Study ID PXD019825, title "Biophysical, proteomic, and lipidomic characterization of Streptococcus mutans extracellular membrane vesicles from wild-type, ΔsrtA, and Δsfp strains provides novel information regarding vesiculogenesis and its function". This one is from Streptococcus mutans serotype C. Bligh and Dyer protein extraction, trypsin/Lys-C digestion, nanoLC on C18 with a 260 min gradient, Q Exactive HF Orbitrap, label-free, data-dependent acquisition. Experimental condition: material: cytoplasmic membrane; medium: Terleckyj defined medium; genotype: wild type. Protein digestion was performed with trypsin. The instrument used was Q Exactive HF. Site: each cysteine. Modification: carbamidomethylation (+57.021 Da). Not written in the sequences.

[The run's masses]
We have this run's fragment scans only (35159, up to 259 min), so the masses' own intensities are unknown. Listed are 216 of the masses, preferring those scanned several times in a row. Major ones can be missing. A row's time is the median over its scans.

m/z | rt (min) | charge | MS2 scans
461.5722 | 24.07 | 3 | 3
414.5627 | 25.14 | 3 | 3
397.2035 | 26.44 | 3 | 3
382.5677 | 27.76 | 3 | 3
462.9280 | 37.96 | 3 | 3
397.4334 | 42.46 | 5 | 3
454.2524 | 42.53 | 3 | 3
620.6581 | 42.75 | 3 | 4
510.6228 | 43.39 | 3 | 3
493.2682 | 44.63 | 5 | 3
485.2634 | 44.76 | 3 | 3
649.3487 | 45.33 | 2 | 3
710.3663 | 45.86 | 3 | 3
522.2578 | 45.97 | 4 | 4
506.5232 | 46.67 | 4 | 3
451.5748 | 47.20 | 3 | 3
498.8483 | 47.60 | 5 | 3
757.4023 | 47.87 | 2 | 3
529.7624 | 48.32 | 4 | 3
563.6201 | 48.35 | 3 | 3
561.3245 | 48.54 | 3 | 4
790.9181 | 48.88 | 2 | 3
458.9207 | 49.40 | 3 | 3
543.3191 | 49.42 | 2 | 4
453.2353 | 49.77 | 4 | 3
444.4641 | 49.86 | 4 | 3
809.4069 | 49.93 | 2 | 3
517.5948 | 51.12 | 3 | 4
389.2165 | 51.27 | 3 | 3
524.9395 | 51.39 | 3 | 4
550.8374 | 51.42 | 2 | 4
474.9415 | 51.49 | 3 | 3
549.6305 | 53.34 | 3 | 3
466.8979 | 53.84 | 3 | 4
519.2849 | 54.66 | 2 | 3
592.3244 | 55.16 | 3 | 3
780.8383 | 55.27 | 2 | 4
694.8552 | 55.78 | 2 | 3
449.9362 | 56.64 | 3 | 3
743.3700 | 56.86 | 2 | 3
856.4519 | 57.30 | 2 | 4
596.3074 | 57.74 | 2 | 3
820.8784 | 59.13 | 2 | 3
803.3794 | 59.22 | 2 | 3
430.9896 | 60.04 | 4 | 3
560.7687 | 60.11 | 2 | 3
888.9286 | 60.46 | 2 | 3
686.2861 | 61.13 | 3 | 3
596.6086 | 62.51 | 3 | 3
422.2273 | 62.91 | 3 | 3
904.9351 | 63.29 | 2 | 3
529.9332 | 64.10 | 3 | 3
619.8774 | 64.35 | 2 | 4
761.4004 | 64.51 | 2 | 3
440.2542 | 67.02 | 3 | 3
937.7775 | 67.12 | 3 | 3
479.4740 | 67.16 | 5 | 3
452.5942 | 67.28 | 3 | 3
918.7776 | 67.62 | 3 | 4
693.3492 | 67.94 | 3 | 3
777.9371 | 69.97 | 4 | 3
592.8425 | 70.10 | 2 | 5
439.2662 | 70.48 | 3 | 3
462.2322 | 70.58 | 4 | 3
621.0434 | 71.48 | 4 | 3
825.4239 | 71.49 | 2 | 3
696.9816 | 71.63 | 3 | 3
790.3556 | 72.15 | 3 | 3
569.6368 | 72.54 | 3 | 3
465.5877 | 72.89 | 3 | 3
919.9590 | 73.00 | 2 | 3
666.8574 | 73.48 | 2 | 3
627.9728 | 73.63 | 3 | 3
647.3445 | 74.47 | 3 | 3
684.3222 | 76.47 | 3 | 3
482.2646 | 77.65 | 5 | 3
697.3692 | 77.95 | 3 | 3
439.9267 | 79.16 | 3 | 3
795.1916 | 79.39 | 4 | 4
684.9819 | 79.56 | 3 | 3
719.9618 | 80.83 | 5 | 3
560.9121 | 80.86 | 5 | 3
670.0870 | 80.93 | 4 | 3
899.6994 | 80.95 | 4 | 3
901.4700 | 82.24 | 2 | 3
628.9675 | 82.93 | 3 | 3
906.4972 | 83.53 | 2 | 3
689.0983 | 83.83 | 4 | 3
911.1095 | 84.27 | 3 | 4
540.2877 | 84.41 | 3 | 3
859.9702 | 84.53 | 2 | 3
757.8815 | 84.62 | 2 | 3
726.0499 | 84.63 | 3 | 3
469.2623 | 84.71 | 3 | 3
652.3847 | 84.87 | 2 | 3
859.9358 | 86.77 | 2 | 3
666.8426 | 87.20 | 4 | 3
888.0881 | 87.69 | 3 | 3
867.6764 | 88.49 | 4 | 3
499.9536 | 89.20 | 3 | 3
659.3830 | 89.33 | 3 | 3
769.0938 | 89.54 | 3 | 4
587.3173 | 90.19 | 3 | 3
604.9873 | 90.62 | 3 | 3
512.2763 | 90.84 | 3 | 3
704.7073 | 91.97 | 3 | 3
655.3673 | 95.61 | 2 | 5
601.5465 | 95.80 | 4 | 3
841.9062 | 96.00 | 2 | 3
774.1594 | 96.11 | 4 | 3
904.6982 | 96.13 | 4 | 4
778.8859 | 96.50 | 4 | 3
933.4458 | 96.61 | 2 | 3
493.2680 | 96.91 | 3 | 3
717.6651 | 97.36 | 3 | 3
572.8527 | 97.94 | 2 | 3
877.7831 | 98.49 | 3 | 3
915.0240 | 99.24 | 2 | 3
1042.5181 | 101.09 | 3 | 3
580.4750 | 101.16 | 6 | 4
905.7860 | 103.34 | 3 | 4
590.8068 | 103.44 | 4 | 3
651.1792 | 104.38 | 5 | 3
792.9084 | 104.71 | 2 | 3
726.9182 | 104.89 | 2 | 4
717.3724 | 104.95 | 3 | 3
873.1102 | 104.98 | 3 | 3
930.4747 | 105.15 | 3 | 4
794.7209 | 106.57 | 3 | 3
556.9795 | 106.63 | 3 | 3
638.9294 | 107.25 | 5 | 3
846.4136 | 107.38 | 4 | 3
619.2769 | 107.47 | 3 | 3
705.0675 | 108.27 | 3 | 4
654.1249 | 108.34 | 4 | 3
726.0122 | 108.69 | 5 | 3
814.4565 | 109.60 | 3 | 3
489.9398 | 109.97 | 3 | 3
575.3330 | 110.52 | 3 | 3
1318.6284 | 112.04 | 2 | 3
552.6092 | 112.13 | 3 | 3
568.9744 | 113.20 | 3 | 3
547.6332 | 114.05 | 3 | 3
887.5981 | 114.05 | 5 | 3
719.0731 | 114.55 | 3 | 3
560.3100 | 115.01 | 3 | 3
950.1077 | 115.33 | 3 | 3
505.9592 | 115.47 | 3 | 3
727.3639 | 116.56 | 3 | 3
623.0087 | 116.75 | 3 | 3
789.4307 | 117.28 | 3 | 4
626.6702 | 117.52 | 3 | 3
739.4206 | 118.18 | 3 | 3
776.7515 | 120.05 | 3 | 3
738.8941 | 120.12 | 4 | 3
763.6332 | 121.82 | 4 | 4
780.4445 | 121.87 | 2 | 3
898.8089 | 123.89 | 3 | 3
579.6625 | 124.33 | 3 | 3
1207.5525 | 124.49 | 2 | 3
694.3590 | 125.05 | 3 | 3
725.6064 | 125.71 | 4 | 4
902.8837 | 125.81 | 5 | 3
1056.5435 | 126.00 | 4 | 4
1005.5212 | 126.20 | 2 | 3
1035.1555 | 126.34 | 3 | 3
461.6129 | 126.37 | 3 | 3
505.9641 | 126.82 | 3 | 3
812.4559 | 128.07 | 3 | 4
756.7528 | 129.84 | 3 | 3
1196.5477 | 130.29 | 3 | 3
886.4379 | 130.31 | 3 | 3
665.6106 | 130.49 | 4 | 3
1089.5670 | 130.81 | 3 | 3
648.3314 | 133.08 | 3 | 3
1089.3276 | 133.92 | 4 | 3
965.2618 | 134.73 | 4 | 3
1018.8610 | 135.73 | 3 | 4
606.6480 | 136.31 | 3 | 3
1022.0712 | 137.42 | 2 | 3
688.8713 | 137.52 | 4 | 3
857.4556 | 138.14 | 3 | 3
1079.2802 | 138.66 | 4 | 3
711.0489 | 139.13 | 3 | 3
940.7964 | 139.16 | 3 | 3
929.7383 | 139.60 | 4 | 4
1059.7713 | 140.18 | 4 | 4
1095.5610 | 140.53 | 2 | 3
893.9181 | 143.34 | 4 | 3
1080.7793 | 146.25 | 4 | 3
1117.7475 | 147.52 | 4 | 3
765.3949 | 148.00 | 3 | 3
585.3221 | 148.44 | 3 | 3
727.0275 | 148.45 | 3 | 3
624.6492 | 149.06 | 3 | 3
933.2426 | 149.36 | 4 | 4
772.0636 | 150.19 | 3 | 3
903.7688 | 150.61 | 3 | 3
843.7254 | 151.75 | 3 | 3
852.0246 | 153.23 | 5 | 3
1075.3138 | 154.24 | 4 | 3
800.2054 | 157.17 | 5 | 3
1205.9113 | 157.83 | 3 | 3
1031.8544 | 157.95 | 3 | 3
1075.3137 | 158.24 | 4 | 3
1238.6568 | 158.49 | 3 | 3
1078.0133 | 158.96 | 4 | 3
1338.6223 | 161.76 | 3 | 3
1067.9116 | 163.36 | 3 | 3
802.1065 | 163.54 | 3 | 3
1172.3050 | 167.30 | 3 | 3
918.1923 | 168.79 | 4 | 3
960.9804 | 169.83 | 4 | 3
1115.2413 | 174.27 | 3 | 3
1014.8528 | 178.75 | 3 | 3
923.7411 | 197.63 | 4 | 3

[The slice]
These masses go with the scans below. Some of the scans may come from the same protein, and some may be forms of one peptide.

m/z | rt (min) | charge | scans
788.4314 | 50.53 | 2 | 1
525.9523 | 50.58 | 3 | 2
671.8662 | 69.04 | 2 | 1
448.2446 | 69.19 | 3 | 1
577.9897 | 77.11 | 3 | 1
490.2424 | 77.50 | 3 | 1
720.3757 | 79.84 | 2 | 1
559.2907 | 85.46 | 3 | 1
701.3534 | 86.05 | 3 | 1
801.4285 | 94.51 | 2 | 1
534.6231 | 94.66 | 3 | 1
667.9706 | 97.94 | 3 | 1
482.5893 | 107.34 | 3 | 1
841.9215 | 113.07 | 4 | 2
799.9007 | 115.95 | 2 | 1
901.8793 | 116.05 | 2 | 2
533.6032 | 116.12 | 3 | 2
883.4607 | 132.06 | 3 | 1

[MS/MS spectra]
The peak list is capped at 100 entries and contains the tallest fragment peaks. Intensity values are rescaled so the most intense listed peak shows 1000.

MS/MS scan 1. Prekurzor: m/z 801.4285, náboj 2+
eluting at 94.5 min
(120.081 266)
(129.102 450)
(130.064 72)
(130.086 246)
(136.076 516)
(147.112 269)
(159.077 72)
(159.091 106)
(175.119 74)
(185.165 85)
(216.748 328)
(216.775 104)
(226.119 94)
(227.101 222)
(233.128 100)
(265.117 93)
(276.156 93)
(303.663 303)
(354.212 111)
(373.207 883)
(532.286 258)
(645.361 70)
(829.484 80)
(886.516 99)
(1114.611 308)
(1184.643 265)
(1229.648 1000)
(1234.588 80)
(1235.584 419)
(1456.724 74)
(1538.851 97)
Matches:
  RFLDLLAGIDDPEK (99%)
Source protein: GMP synthase [glutamine-hydrolyzing] (guaA, Q8DU81)
Peak annotations:
mz,ion
120.081,imm(F)
129.102,y1-H2O+
130.086,y1-NH3+
147.112,y1+
227.101,int(PE)
276.156,y2+
373.207,y3+
532.286,b4+
645.361,b5+
829.484,b7+
886.516,b8+
1114.611,b10+
1229.648,b11+

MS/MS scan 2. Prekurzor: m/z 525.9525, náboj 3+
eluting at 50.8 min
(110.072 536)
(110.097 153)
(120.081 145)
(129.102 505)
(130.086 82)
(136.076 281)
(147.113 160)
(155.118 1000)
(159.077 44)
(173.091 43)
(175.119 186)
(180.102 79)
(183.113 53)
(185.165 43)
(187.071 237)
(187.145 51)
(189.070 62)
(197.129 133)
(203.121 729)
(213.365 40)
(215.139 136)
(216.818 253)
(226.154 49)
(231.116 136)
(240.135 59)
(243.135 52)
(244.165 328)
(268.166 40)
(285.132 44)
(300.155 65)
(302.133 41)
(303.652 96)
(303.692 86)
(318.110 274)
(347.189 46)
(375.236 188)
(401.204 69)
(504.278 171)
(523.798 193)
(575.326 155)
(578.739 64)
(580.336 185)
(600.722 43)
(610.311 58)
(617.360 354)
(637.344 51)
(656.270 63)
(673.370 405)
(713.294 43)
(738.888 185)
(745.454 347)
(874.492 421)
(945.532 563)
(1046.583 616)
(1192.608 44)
Matches:
  VMGEITAEKLETVR (99%)
Source protein: GMP synthase [glutamine-hydrolyzing] (guaA, Q8DU81)
Peak annotations:
mz,ion
159.077,int(GE-CO)
173.091,int(TA)
175.119,y1+
187.071,int(GE)
187.145,int(IT-CO)
189.070,int(MG)
197.129,int(IT-H2O)
203.121,a2+
215.139,int(IT)
231.116,b2+
243.135,int(EI)
300.155,int(GEI)
302.133,int(TAE)
318.110,int(MGE)
375.236,y3+
401.204,int(GEIT)
504.278,y4+
523.798,y9++
580.336,y10++
617.360,y5+
673.370,y12++
738.888,y13++
745.454,y6+
874.492,y7+
945.532,y8+
1046.583,y9+

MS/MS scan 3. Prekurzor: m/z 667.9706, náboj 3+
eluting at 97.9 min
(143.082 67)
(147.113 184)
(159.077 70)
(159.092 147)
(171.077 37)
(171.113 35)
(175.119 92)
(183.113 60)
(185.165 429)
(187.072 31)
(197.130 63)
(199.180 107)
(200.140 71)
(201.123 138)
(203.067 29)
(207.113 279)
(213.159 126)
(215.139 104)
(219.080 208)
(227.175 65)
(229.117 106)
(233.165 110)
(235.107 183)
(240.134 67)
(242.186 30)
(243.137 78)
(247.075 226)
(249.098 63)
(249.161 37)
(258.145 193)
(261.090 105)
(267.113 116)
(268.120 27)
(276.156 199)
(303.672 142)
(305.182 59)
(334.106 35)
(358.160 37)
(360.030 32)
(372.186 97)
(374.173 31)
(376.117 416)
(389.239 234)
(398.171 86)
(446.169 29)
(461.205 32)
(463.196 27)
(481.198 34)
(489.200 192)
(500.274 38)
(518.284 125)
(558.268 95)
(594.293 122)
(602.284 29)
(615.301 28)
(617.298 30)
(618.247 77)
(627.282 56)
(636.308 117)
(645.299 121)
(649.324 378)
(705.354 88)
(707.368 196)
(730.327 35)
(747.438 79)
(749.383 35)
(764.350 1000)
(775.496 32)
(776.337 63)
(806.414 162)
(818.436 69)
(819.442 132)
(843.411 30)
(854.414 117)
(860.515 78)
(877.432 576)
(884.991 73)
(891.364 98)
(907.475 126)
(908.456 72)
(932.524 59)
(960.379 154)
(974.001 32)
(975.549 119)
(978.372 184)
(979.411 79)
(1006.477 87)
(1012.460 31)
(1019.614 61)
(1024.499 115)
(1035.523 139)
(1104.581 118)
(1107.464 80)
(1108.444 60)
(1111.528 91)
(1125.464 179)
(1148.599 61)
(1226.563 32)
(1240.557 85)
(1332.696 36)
Matches:
  AKGDWSMDSFIDMEIEK (99%)
Source protein: GMP synthase [glutamine-hydrolyzing] (guaA, Q8DU81)
Peak annotations:
mz,ion
147.113,y1+
159.092,imm(W)
183.113,b2-NH3+
200.140,b2+
201.123,int(ID-CO)
203.067,int(DS)
207.113,int(SF-CO)
219.080,int(SM)
229.117,int(ID)
235.107,int(SF)
240.134,b3-NH3+
247.075,int(MD)
258.145,y2-H2O+
261.090,int(ME)
276.156,y2+
334.106,int(SMD)
372.186,b4+
374.173,int(MEI)
376.117,int(DME)
389.239,y3+
446.169,int(GDWS)
489.200,int(IDME)
500.274,y4-H2O+
518.284,y4+
558.268,b5+
627.282,b6-H2O+
645.299,b6+
649.324,y5+
764.350,y6+
776.337,b7+
877.432,y7+
891.364,b8+
960.379,b9-H2O+
1006.477,y8-H2O+
1024.499,y8+
1107.464,b10-H2O+
1108.444,b10-NH3+
1111.528,y9+
1125.464,b10+
1226.563,y10+
Probable co-eluting peptide: LVYAYLKDEELDLEDLTNKVSAK, charge 4, m/z 668.10; its peaks: b2+ 213.159, y3+ 305.182, y7+ 747.438, y8+ 860.515, y9+ 975.549, y10+ 1104.581, y12+ 1332.696

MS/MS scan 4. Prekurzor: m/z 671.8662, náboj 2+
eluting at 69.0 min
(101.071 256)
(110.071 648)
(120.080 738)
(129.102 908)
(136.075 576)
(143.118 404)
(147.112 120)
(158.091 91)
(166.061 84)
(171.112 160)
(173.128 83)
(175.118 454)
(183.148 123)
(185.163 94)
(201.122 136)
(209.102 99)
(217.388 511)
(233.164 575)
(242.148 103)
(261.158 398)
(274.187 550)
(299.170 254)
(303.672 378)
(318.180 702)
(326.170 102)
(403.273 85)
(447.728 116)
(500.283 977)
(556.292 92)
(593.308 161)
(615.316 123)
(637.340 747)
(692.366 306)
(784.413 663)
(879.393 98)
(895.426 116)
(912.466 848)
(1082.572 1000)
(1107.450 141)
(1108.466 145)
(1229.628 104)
Matches:
  IFGIQFHPEVR (99%)
Source protein: GMP synthase [glutamine-hydrolyzing] (guaA, Q8DU81)
Peak annotations:
mz,ion
101.071,imm(Q)
110.071,imm(H)
120.080,imm(F)
143.118,int(GI-CO)
158.091,y1-NH3+
171.112,int(GI)
175.118,y1+
233.164,a2+
242.148,int(IQ)
261.158,b2+
274.187,y2+
299.170,int(GIQ)
318.180,b3+
326.170,int(PEV)
447.728,y7-H2O++
500.283,y4+
615.316,y10++
637.340,y5+
784.413,y6+
912.466,y7+
1082.572,y9+
1229.628,y10+

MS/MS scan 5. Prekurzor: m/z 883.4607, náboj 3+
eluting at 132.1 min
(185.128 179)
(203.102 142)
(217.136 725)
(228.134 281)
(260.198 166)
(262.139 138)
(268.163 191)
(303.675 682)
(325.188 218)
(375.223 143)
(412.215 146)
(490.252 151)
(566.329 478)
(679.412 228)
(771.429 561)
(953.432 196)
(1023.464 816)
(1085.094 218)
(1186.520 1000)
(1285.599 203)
Matches:
  AINPIGIVLSGGPSSVYAEDAFDIDK (90%)
Source protein: GMP synthase [glutamine-hydrolyzing] (guaA, Q8DU81)
Peak annotations:
mz,ion
185.128,b2+
228.134,int(IN)
262.139,y2+
268.163,int(PIG)
325.188,int(INP)
375.223,y3+
490.252,y4+
566.329,b6+
679.412,b7+
1023.464,y9+
1186.520,y10+
1285.599,y11+

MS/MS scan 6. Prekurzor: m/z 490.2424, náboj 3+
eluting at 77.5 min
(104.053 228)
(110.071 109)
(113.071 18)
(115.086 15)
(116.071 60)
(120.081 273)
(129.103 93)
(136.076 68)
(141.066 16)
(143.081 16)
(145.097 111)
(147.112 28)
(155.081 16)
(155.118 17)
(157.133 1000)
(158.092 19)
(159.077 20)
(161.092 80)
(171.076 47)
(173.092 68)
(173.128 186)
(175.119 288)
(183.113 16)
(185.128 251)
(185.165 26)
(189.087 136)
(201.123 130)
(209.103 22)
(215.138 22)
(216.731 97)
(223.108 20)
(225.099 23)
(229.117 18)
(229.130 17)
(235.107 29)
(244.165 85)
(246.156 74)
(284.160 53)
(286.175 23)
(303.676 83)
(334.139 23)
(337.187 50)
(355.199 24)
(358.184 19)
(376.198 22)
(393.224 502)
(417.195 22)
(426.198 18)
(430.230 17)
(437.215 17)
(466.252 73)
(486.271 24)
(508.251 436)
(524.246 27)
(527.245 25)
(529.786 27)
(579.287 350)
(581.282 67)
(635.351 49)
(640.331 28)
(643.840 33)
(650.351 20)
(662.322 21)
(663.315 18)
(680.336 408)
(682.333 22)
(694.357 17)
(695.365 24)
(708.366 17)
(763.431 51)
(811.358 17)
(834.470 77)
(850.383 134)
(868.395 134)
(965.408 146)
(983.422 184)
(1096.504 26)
Matches:
  AITSIDGMTADFAR (99%)
Source protein: GMP synthase [glutamine-hydrolyzing] (guaA, Q8DU81)
Peak annotations:
mz,ion
104.053,imm(M)
120.081,imm(F)
145.097,int(TA-CO)
155.081,int(TA-H2O)
157.133,a2+
158.092,y1-NH3+
161.092,int(TS-CO)
171.076,int(TS-H2O)
173.092,int(TA)
173.128,int(SI-CO)
175.119,y1+
183.113,int(SI-H2O)
185.128,b2+
189.087,int(TS)
201.123,int(SI)
215.138,int(IT)
229.117,int(ID)
229.130,y2-NH3+
246.156,y2+
286.175,b3+
334.139,int(ADF)
355.199,b4-H2O+
376.198,y3-NH3+
393.224,y3+
417.195,int(TSID)
508.251,y4+
579.287,y5+
640.331,b7-H2O+
662.322,y6-H2O+
663.315,y6-NH3+
680.336,y6+
850.383,y8-H2O+
868.395,y8+
965.408,y9-H2O+
983.422,y9+
1096.504,y10+

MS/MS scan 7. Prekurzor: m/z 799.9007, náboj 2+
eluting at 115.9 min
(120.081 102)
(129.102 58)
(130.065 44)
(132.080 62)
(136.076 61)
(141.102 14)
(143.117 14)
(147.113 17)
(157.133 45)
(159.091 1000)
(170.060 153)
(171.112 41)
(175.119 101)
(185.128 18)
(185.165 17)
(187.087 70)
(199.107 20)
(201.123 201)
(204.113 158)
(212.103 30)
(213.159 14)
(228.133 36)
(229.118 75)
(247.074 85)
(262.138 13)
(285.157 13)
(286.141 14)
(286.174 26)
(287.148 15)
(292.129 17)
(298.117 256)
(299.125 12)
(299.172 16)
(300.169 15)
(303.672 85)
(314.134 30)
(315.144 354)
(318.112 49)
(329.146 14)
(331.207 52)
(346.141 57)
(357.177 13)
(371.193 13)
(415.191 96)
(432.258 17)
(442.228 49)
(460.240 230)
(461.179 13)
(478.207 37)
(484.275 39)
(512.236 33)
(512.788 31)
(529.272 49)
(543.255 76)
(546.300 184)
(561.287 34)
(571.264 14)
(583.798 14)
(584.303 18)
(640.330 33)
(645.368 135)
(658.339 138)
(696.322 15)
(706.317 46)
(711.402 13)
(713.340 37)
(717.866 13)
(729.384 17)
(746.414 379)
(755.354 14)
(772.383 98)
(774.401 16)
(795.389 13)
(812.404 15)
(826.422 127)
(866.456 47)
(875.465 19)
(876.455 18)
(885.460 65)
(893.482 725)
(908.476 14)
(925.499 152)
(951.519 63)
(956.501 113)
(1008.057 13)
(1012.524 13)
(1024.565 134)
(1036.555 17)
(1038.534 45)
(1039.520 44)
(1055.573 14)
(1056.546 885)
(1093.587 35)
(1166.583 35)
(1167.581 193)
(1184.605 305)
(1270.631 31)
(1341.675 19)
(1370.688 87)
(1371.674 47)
Matches:
  DIWQYFTVNTGVR (99%)
Source protein: GMP synthase [glutamine-hydrolyzing] (guaA, Q8DU81)
Peak annotations:
mz,ion
120.081,imm(F)
136.076,imm(Y)
159.091,imm(W)
175.119,y1+
201.123,a2+
229.118,b2+
287.148,int(WQ-CO)
292.129,int(QY)
300.169,int(IW)
315.144,int(WQ)
331.207,y3+
432.258,y4+
478.207,int(WQY)
529.272,y5-NH3+
543.255,b4+
546.300,y5+
583.798,y10-H2O++
584.303,y10-H2O++ M+1
645.368,y6+
706.317,b5+
729.384,y7-NH3+
746.414,y7+
875.465,y8-H2O+
876.455,y8-NH3+
893.482,y8+
1038.534,y9-H2O+
1039.520,y9-NH3+
1056.546,y9+
1166.583,y10-H2O+
1167.581,y10-NH3+
1184.605,y10+
1370.688,y11+
Probable co-eluting peptide: IPSAVLNDVVM(+15.99)DAVAINPTPTDK, charge 3, m/z 799.42; its peaks: y1+ 147.113, y2+ 262.138, y4+ 460.240, y5+ 561.287, y6+ 658.339, y7+ 772.383, y9+ 956.501, y10+ 1055.573, b12+ 1270.631, b13+ 1341.675

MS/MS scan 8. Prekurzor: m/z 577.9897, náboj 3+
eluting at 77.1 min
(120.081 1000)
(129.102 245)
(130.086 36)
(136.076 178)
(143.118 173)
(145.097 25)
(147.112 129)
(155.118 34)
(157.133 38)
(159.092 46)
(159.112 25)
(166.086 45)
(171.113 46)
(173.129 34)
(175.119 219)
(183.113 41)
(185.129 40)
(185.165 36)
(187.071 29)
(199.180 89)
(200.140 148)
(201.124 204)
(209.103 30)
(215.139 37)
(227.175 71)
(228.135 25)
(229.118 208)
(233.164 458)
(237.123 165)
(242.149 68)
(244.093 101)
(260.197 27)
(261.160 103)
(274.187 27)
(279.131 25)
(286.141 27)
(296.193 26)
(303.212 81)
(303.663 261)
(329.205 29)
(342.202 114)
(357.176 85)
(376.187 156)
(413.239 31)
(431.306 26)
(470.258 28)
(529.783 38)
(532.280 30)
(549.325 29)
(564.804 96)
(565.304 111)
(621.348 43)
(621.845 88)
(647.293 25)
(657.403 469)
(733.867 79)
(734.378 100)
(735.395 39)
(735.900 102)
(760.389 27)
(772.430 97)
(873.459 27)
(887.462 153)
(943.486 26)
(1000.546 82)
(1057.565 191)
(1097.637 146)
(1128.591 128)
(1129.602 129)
Matches:
  FLDLLAGIDDPEKKR isolated at M+2 (99%)
Source protein: GMP synthase [glutamine-hydrolyzing] (guaA, Q8DU81)
Peak annotations:
mz,ion
120.081,imm(F)
143.118,int(GI-CO)
157.133,int(LA-CO)
171.113,int(GI)
175.119,y1+
185.129,int(LA)
199.180,int(LL-CO)
201.124,int(LD-CO)
227.175,int(LL)
229.118,int(LD)
233.164,a2+
242.149,int(LAG)
261.160,b2+
286.141,int(GID)
303.212,y2+
329.205,y5++
342.202,int(LDL)
357.176,int(AGID)
376.187,b3+
413.239,int(DLLA)
431.306,y3+
564.804,y10++
565.304,y10++ M+1
621.348,y11++
621.845,y11++ M+1
657.403,y5+
735.395,y13++
735.900,y13++ M+1
772.430,y6+
887.462,y7+
1000.546,y8+
1057.565,y9+
1128.591,y10+
1129.602,y10+ M+1

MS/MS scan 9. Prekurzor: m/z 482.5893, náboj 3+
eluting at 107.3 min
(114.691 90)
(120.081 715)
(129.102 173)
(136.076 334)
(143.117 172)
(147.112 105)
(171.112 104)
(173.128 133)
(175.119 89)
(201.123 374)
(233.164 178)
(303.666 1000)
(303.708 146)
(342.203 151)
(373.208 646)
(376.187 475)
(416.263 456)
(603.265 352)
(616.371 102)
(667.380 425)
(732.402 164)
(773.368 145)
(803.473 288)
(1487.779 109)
Relative to scan 1, the neutral mass is about 156.10 Da lighter. Shared peaks include that scan's y1+ and y3+. Shifted by that mass: that scan's b4+ to 376.187 (b3+ here).
Matches:
  FLDLLAGIDDPEK (90%)
Source protein: GMP synthase [glutamine-hydrolyzing] (guaA, Q8DU81)
Peak annotations:
mz,ion
120.081,imm(F)
129.102,y1-H2O+
147.112,y1+
233.164,a2+
342.203,int(LDL)
373.208,y3+
376.187,b3+
603.265,y5+
773.368,y7+

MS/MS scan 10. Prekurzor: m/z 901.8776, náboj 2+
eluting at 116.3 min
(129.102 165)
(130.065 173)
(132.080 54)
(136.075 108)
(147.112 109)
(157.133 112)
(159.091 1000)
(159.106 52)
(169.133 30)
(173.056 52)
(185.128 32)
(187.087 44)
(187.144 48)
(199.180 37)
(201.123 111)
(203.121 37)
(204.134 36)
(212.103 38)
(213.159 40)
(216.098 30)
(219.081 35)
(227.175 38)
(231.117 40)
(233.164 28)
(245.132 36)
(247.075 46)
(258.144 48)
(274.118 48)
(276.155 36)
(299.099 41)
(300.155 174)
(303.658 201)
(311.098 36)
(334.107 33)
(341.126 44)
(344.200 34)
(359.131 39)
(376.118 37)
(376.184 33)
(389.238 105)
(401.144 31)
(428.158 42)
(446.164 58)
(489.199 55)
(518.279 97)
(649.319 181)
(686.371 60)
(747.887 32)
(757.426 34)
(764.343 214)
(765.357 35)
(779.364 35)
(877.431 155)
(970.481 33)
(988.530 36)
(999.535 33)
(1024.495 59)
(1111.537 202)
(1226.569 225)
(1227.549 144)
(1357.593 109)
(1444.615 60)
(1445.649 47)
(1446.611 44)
Relative to scan 3, this peptide measures about 199.15 Da lighter. The peaks in common include scan 3's y3+, y4+, y5+, y6+, y7+, y8+, y9+ and y10+.
Matches:
  GDWSMDSFIDMEIEK (90%)
Source protein: GMP synthase [glutamine-hydrolyzing] (guaA, Q8DU81)
Peak annotations:
mz,ion
129.102,y1-H2O+
147.112,y1+
159.091,imm(W)
173.056,b2+
219.081,int(SM)
247.075,int(MD)
258.144,y2-H2O+
274.118,int(WS)
276.155,y2+
334.107,int(SMD)
341.126,b3-H2O+
359.131,b3+
376.118,int(DME)
376.184,int(FID)
389.238,y3+
428.158,b4-H2O+
446.164,b4+
489.199,int(IDME)
518.279,y4+
649.319,y5+
764.343,y6+
877.431,y7+
1024.495,y8+
1111.537,y9+
1226.569,y10+
1357.593,y11+
1444.615,y12+

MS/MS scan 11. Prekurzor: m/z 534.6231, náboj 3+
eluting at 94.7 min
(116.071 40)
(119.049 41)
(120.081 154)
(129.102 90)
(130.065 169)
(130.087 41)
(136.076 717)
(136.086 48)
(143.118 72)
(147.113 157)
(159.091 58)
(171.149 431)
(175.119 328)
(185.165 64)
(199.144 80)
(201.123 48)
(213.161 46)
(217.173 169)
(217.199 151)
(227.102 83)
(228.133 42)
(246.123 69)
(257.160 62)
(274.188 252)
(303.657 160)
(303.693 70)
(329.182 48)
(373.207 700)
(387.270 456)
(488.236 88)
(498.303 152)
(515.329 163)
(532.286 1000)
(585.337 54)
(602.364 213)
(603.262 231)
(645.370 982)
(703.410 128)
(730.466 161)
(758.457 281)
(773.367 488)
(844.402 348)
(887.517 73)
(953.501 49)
Same neutral mass as scan 1, in a different charge state and at about the same time. Shared peaks include scan 1's b4+, b5+, y1+ and y3+.
Matches:
  RFLDLLAGIDDPEK (99%)
Source protein: GMP synthase [glutamine-hydrolyzing] (guaA, Q8DU81)
Peak annotations:
mz,ion
120.081,imm(F)
129.102,y1-H2O+
130.087,y1-NH3+
147.113,y1+
227.102,int(PE)
373.207,y3+
488.236,y4+
532.286,b4+
603.262,y5+
645.370,b5+
730.466,a6+
758.457,b6+
773.367,y7+
844.402,y8+

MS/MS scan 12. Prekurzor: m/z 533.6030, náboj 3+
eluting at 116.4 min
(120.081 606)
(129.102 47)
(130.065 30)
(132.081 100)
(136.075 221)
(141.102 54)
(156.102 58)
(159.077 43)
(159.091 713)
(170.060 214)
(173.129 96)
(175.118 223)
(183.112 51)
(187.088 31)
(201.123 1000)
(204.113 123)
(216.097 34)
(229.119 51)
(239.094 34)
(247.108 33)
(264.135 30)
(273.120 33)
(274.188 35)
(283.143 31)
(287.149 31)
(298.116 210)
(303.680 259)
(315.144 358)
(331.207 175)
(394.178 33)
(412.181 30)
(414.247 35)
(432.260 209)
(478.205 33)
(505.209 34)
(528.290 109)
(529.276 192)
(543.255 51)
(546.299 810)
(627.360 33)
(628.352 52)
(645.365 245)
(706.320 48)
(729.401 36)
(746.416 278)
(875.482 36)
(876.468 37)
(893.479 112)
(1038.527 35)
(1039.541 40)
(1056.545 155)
Same neutral mass as scan 7, at another charge and at about the same time. The peaks in common include that scan's y1+, y3+, y4+, y5+, y6+, y7+, y8+ and y9+.
Matches:
  DIWQYFTVNTGVR (99%)
Source protein: GMP synthase [glutamine-hydrolyzing] (guaA, Q8DU81)
Peak annotations:
mz,ion
120.081,imm(F)
136.075,imm(Y)
159.077,int(TG)
159.091,imm(W)
175.118,y1+
201.123,a2+
216.097,int(NT)
229.119,b2+
273.120,int(NTG)
274.188,y2+
287.149,int(WQ-CO)
315.144,int(WQ)
331.207,y3+
414.247,y4-H2O+
432.260,y4+
478.205,int(WQY)
528.290,y5-H2O+
529.276,y5-NH3+
543.255,b4+
546.299,y5+
627.360,y6-H2O+
628.352,y6-NH3+
645.365,y6+
706.320,b5+
729.401,y7-NH3+
746.416,y7+
875.482,y8-H2O+
876.468,y8-NH3+
893.479,y8+
1038.527,y9-H2O+
1056.545,y9+

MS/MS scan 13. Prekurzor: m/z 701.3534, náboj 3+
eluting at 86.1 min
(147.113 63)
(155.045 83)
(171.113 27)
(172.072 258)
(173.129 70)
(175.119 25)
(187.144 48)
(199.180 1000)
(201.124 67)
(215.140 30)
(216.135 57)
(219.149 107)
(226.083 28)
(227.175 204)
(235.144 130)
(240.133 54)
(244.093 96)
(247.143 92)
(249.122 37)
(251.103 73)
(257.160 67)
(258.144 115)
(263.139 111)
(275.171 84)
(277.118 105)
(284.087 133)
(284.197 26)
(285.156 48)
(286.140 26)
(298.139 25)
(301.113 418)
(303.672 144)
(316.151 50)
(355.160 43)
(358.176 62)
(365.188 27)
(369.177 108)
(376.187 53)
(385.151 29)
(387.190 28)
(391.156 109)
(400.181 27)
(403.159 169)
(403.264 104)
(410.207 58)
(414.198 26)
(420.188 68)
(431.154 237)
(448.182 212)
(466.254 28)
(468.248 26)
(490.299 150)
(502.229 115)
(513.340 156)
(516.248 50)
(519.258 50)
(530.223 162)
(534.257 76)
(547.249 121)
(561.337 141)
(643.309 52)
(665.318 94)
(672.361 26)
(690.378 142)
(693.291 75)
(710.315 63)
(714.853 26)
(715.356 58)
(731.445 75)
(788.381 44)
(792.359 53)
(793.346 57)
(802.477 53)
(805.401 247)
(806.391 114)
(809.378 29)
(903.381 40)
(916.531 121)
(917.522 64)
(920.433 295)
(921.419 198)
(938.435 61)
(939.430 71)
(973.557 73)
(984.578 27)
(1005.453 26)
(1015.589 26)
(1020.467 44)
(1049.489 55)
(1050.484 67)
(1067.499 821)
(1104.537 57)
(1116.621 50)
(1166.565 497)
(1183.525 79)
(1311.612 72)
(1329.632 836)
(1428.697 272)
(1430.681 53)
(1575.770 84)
Matches:
  IIGNEFVYVFDDEASKQK (99%)
Source protein: GMP synthase [glutamine-hydrolyzing] (guaA, Q8DU81)
Peak annotations:
mz,ion
147.113,y1+
171.113,int(IG)
172.072,int(GN)
199.180,a2+
216.135,int(SK)
219.149,int(FV-CO)
226.083,int(NE-H2O)
227.175,b2+
235.144,int(VY-CO)
244.093,int(NE)
247.143,int(FV)
249.122,int(EF-CO)
257.160,y2-H2O+
258.144,y2-NH3+
263.139,int(VY)
275.171,y2+
277.118,int(EF)
284.197,b3+
285.156,int(IGN)
301.113,int(GNE)
358.176,int(EFV-H2O)
376.187,int(EFV)
403.264,y3+
410.207,int(FVY)
414.198,int(IGNE)
448.182,int(GNEF)
490.299,y4+
534.257,y9++
561.337,y5+
665.318,y11++
672.361,y6-H2O+
690.378,y6+
714.853,y12++
788.381,y13++
805.401,y7+
920.433,y8+
938.435,y16++
1049.489,y9-H2O+
1050.484,y9-NH3+
1067.499,y9+
1166.565,y10+
1311.612,y11-H2O+
1329.632,y11+
1428.697,y12+
1575.770,y13+
Probable co-eluting peptide: DGITVNAFAPGIVK, charge 2, m/z 701.39; its peaks: b3+ 286.140, b4+ 387.190, y5+ 513.340, y7+ 731.445, y8+ 802.477, y9+ 916.531, y10+ 1015.589

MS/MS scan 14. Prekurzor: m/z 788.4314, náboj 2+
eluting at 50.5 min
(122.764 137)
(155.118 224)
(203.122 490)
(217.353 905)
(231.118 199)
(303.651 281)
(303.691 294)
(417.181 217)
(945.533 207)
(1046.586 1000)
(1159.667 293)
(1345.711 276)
Same neutral mass as scan 2, in a different charge state and at about the same time. Recurring here: scan 2's b2+, y8+ and y9+.
Matches:
  VMGEITAEKLETVR (90%)
Source protein: GMP synthase [glutamine-hydrolyzing] (guaA, Q8DU81)
Peak annotations:
mz,ion
203.122,a2+
231.118,b2+
417.181,b4+
945.533,y8+
1046.586,y9+
1159.667,y10+
1345.711,y12+

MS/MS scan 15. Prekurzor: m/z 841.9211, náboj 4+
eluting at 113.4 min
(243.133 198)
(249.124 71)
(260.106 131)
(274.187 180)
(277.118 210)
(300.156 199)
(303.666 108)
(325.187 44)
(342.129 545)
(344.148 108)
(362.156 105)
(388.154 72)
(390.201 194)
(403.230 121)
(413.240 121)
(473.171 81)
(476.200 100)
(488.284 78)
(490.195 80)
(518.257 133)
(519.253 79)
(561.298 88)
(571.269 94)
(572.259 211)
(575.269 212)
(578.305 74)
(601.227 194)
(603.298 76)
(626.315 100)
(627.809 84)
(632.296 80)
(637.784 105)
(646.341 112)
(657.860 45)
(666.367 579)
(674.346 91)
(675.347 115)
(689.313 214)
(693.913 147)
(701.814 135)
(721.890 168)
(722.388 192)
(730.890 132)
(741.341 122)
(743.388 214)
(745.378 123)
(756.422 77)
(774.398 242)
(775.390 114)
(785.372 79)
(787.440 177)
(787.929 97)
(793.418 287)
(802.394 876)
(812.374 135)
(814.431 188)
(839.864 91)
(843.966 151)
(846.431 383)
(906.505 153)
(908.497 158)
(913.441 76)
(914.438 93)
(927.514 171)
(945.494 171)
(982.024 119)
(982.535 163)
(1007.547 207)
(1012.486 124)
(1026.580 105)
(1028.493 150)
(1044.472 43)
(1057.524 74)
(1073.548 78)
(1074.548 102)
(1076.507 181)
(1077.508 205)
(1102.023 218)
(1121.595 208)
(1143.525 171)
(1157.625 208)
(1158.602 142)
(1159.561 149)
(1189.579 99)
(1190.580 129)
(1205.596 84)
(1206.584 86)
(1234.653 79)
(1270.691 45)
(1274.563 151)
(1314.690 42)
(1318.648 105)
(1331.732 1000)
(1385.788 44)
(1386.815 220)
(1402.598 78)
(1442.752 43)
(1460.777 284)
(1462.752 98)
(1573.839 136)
Matches:
  SHHNVGGLPEDMQFELIEPLNTLFKDEVR (99%)
Source protein: GMP synthase [glutamine-hydrolyzing] (guaA, Q8DU81)
Peak annotations:
mz,ion
243.133,int(EL)
249.124,int(FE-CO)
260.106,int(MQ)
274.187,y2+
277.118,int(FE)
325.187,int(PLN)
342.129,int(PED)
344.148,b3-H2O+
362.156,b3+
390.201,int(FEL)
403.230,y3+
473.171,int(PEDM)
476.200,b4+
518.257,y4+
561.298,y9++
572.259,b11++
575.269,b5+
601.227,int(PEDMQ)
632.296,b6+
637.784,b12++
646.341,y5+
657.860,y11-NH3++
666.367,y11++
689.313,b7+
701.814,b13++
721.890,y12-H2O++
722.388,y12-NH3++
730.890,y12++
774.398,a8+
785.372,b8-NH3+
787.440,y13++
793.418,y6+
802.394,b8+
839.864,b15++
843.966,y14++
906.505,y7+
908.497,y15++
982.024,y16++
1007.547,y8+
1028.493,b10+
1121.595,y9+
1143.525,b11+
1274.563,b12+
1314.690,y11-NH3+
1331.732,y11+
1402.598,b13+
1442.752,y12-H2O+
1460.777,y12+
1573.839,y13+
Probable co-eluting peptide: FLASHELDYIQMQVTAADEALR, charge 3, m/z 841.09; its peaks: y4+ 488.284, y6+ 674.346, y8+ 846.431, b8+ 913.441, y9+ 945.494, b9+ 1076.507

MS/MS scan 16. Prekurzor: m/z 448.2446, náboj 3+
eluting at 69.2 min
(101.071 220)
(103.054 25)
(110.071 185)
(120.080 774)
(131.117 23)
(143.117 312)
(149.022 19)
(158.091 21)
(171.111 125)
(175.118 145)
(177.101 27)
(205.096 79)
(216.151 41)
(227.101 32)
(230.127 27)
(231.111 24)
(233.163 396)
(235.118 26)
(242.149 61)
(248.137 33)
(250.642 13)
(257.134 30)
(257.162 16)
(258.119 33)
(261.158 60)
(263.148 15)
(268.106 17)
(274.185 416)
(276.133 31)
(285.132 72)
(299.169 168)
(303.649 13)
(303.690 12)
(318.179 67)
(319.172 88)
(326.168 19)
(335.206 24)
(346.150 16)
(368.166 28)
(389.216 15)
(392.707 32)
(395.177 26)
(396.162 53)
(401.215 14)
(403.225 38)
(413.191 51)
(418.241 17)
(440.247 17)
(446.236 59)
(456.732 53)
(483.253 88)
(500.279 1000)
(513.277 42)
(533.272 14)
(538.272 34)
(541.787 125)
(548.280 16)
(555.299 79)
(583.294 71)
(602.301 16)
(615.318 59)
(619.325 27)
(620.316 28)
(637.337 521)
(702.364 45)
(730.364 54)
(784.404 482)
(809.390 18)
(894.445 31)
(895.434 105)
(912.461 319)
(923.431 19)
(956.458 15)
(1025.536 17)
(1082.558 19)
Same neutral mass as scan 4, at another charge and at about the same time. Recurring here: scan 4's y1+, y2+, y4+, y5+, y6+, y7+, y9+ and y10++.
Matches:
  IFGIQFHPEVR (90%)
Source protein: GMP synthase [glutamine-hydrolyzing] (guaA, Q8DU81)
Peak annotations:
mz,ion
101.071,imm(Q)
110.071,imm(H)
120.080,imm(F)
143.117,int(GI-CO)
158.091,y1-NH3+
171.111,int(GI)
175.118,y1+
177.101,int(FG-CO)
205.096,int(FG)
227.101,int(PE)
233.163,a2+
235.118,int(HP)
242.149,int(IQ)
248.137,int(QF-CO)
250.642,y4++
257.162,y2-NH3+
261.158,b2+
274.185,y2+
276.133,int(QF)
285.132,int(FH)
299.169,int(GIQ)
318.179,b3+
319.172,y5++
326.168,int(PEV)
389.216,int(IQF)
392.707,y6++
403.225,y3+
413.191,int(QFH)
446.236,int(FGIQ)
456.732,y7++
483.253,y4-NH3+
500.279,y4+
513.277,y8++
533.272,y9-NH3++
541.787,y9++
615.318,y10++
619.325,y5-H2O+
620.316,y5-NH3+
637.337,y5+
784.404,y6+
894.445,y7-H2O+
895.434,y7-NH3+
912.461,y7+
1025.536,y8+
1082.558,y9+

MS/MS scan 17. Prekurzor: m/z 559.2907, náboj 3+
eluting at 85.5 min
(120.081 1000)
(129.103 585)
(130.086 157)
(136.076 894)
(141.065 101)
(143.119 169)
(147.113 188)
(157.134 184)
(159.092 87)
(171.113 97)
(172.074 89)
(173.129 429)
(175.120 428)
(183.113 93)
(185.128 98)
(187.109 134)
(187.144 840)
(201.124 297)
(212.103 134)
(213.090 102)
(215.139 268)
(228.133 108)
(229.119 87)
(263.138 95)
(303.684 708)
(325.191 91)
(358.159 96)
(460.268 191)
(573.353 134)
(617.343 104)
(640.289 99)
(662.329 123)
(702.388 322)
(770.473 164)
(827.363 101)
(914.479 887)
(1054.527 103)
Matches:
  TLGTALGM(+15.99)PDEIVWR isolated at M+1 (90%)
Source protein: GMP synthase [glutamine-hydrolyzing] (guaA, Q8DU81)
Peak annotations:
mz,ion
159.092,imm(W)
175.120,y1+
187.144,a2+
215.139,b2+
358.159,int(DEI)
460.268,y3+
573.353,y4+
914.479,y7+

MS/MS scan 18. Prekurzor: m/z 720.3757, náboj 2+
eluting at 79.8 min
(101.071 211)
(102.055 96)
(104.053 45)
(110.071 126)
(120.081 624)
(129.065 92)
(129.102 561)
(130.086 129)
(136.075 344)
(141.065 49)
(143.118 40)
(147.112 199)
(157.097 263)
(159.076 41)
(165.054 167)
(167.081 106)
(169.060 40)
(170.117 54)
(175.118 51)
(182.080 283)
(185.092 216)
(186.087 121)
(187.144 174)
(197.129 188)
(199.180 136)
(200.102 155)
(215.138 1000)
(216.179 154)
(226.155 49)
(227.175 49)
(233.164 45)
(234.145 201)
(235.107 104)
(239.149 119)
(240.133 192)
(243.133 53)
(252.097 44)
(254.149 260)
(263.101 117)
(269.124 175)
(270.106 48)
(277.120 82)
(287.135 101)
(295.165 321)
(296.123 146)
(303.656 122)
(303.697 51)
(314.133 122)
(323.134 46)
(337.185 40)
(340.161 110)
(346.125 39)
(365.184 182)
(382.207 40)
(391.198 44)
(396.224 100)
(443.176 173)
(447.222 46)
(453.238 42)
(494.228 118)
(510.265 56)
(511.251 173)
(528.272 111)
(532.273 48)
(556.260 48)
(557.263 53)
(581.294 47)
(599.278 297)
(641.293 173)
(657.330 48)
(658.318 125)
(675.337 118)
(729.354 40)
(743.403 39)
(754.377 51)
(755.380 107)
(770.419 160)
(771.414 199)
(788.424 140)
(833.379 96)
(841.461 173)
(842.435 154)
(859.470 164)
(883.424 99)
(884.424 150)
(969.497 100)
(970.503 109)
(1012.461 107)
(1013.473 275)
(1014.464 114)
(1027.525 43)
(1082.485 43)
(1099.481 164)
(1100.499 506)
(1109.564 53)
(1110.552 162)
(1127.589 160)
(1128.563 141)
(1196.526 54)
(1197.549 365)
Matches:
  QKGVDFLAQGTLY (99%)
Source protein: GMP synthase [glutamine-hydrolyzing] (guaA, Q8DU81)
Peak annotations:
mz,ion
101.071,a1+
120.081,imm(F)
136.075,imm(Y)
182.080,y1+
239.149,b2-H2O+
240.133,b2-NH3+
269.124,int(QGT-H2O)
287.135,int(QGT)
295.165,y2+
396.224,b4-NH3+
447.222,int(DFLA)
453.238,y4+
510.265,b5-H2O+
511.251,b5-NH3+
528.272,b5+
581.294,y5+
657.330,b6-H2O+
658.318,b6-NH3+
675.337,b6+
770.419,b7-H2O+
771.414,b7-NH3+
788.424,b7+
841.461,b8-H2O+
842.435,b8-NH3+
859.470,b8+
969.497,b9-H2O+
970.503,b9-NH3+
1027.525,y9+
1109.564,y10-NH3+
1127.589,b11-H2O+
1128.563,b11-NH3+

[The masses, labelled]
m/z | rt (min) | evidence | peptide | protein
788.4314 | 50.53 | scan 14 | VMGEITAEKLETVR | guaA
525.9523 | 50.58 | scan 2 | VMGEITAEKLETVR | guaA
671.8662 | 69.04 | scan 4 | IFGIQFHPEVR | guaA
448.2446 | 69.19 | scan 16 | IFGIQFHPEVR | guaA
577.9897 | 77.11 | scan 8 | FLDLLAGIDDPEKKR isolated at M+2 | guaA
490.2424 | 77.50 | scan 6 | AITSIDGMTADFAR | guaA
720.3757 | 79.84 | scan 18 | QKGVDFLAQGTLY | guaA
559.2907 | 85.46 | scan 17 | TLGTALGM(+15.99)PDEIVWR isolated at M+1 | guaA
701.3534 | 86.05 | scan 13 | IIGNEFVYVFDDEASKQK | guaA
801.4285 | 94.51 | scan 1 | RFLDLLAGIDDPEK | guaA
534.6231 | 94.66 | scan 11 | RFLDLLAGIDDPEK | guaA
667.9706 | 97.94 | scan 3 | AKGDWSMDSFIDMEIEK | guaA
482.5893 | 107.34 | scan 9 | FLDLLAGIDDPEK | guaA
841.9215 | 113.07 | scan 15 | SHHNVGGLPEDMQFELIEPLNTLFKDEVR | guaA
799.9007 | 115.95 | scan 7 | DIWQYFTVNTGVR | guaA
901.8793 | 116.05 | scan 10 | GDWSMDSFIDMEIEK | guaA
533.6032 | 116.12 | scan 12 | DIWQYFTVNTGVR | guaA
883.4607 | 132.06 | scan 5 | AINPIGIVLSGGPSSVYAEDAFDIDK | guaA

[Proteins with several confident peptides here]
- Scans 1, 2, 3, 4, 5, 6, 7, 8, 9, 10, 11, 12, 13, 14, 15, 16, 17 and 18: 14 peptides of GMP synthase [glutamine-hydrolyzing] (guaA, Q8DU81). These scans cover residues 48-73, 170-180, 199-215, 288-303, 305-333, 349-392, 404-417, 435-447 and 466-479 of its 517 residues.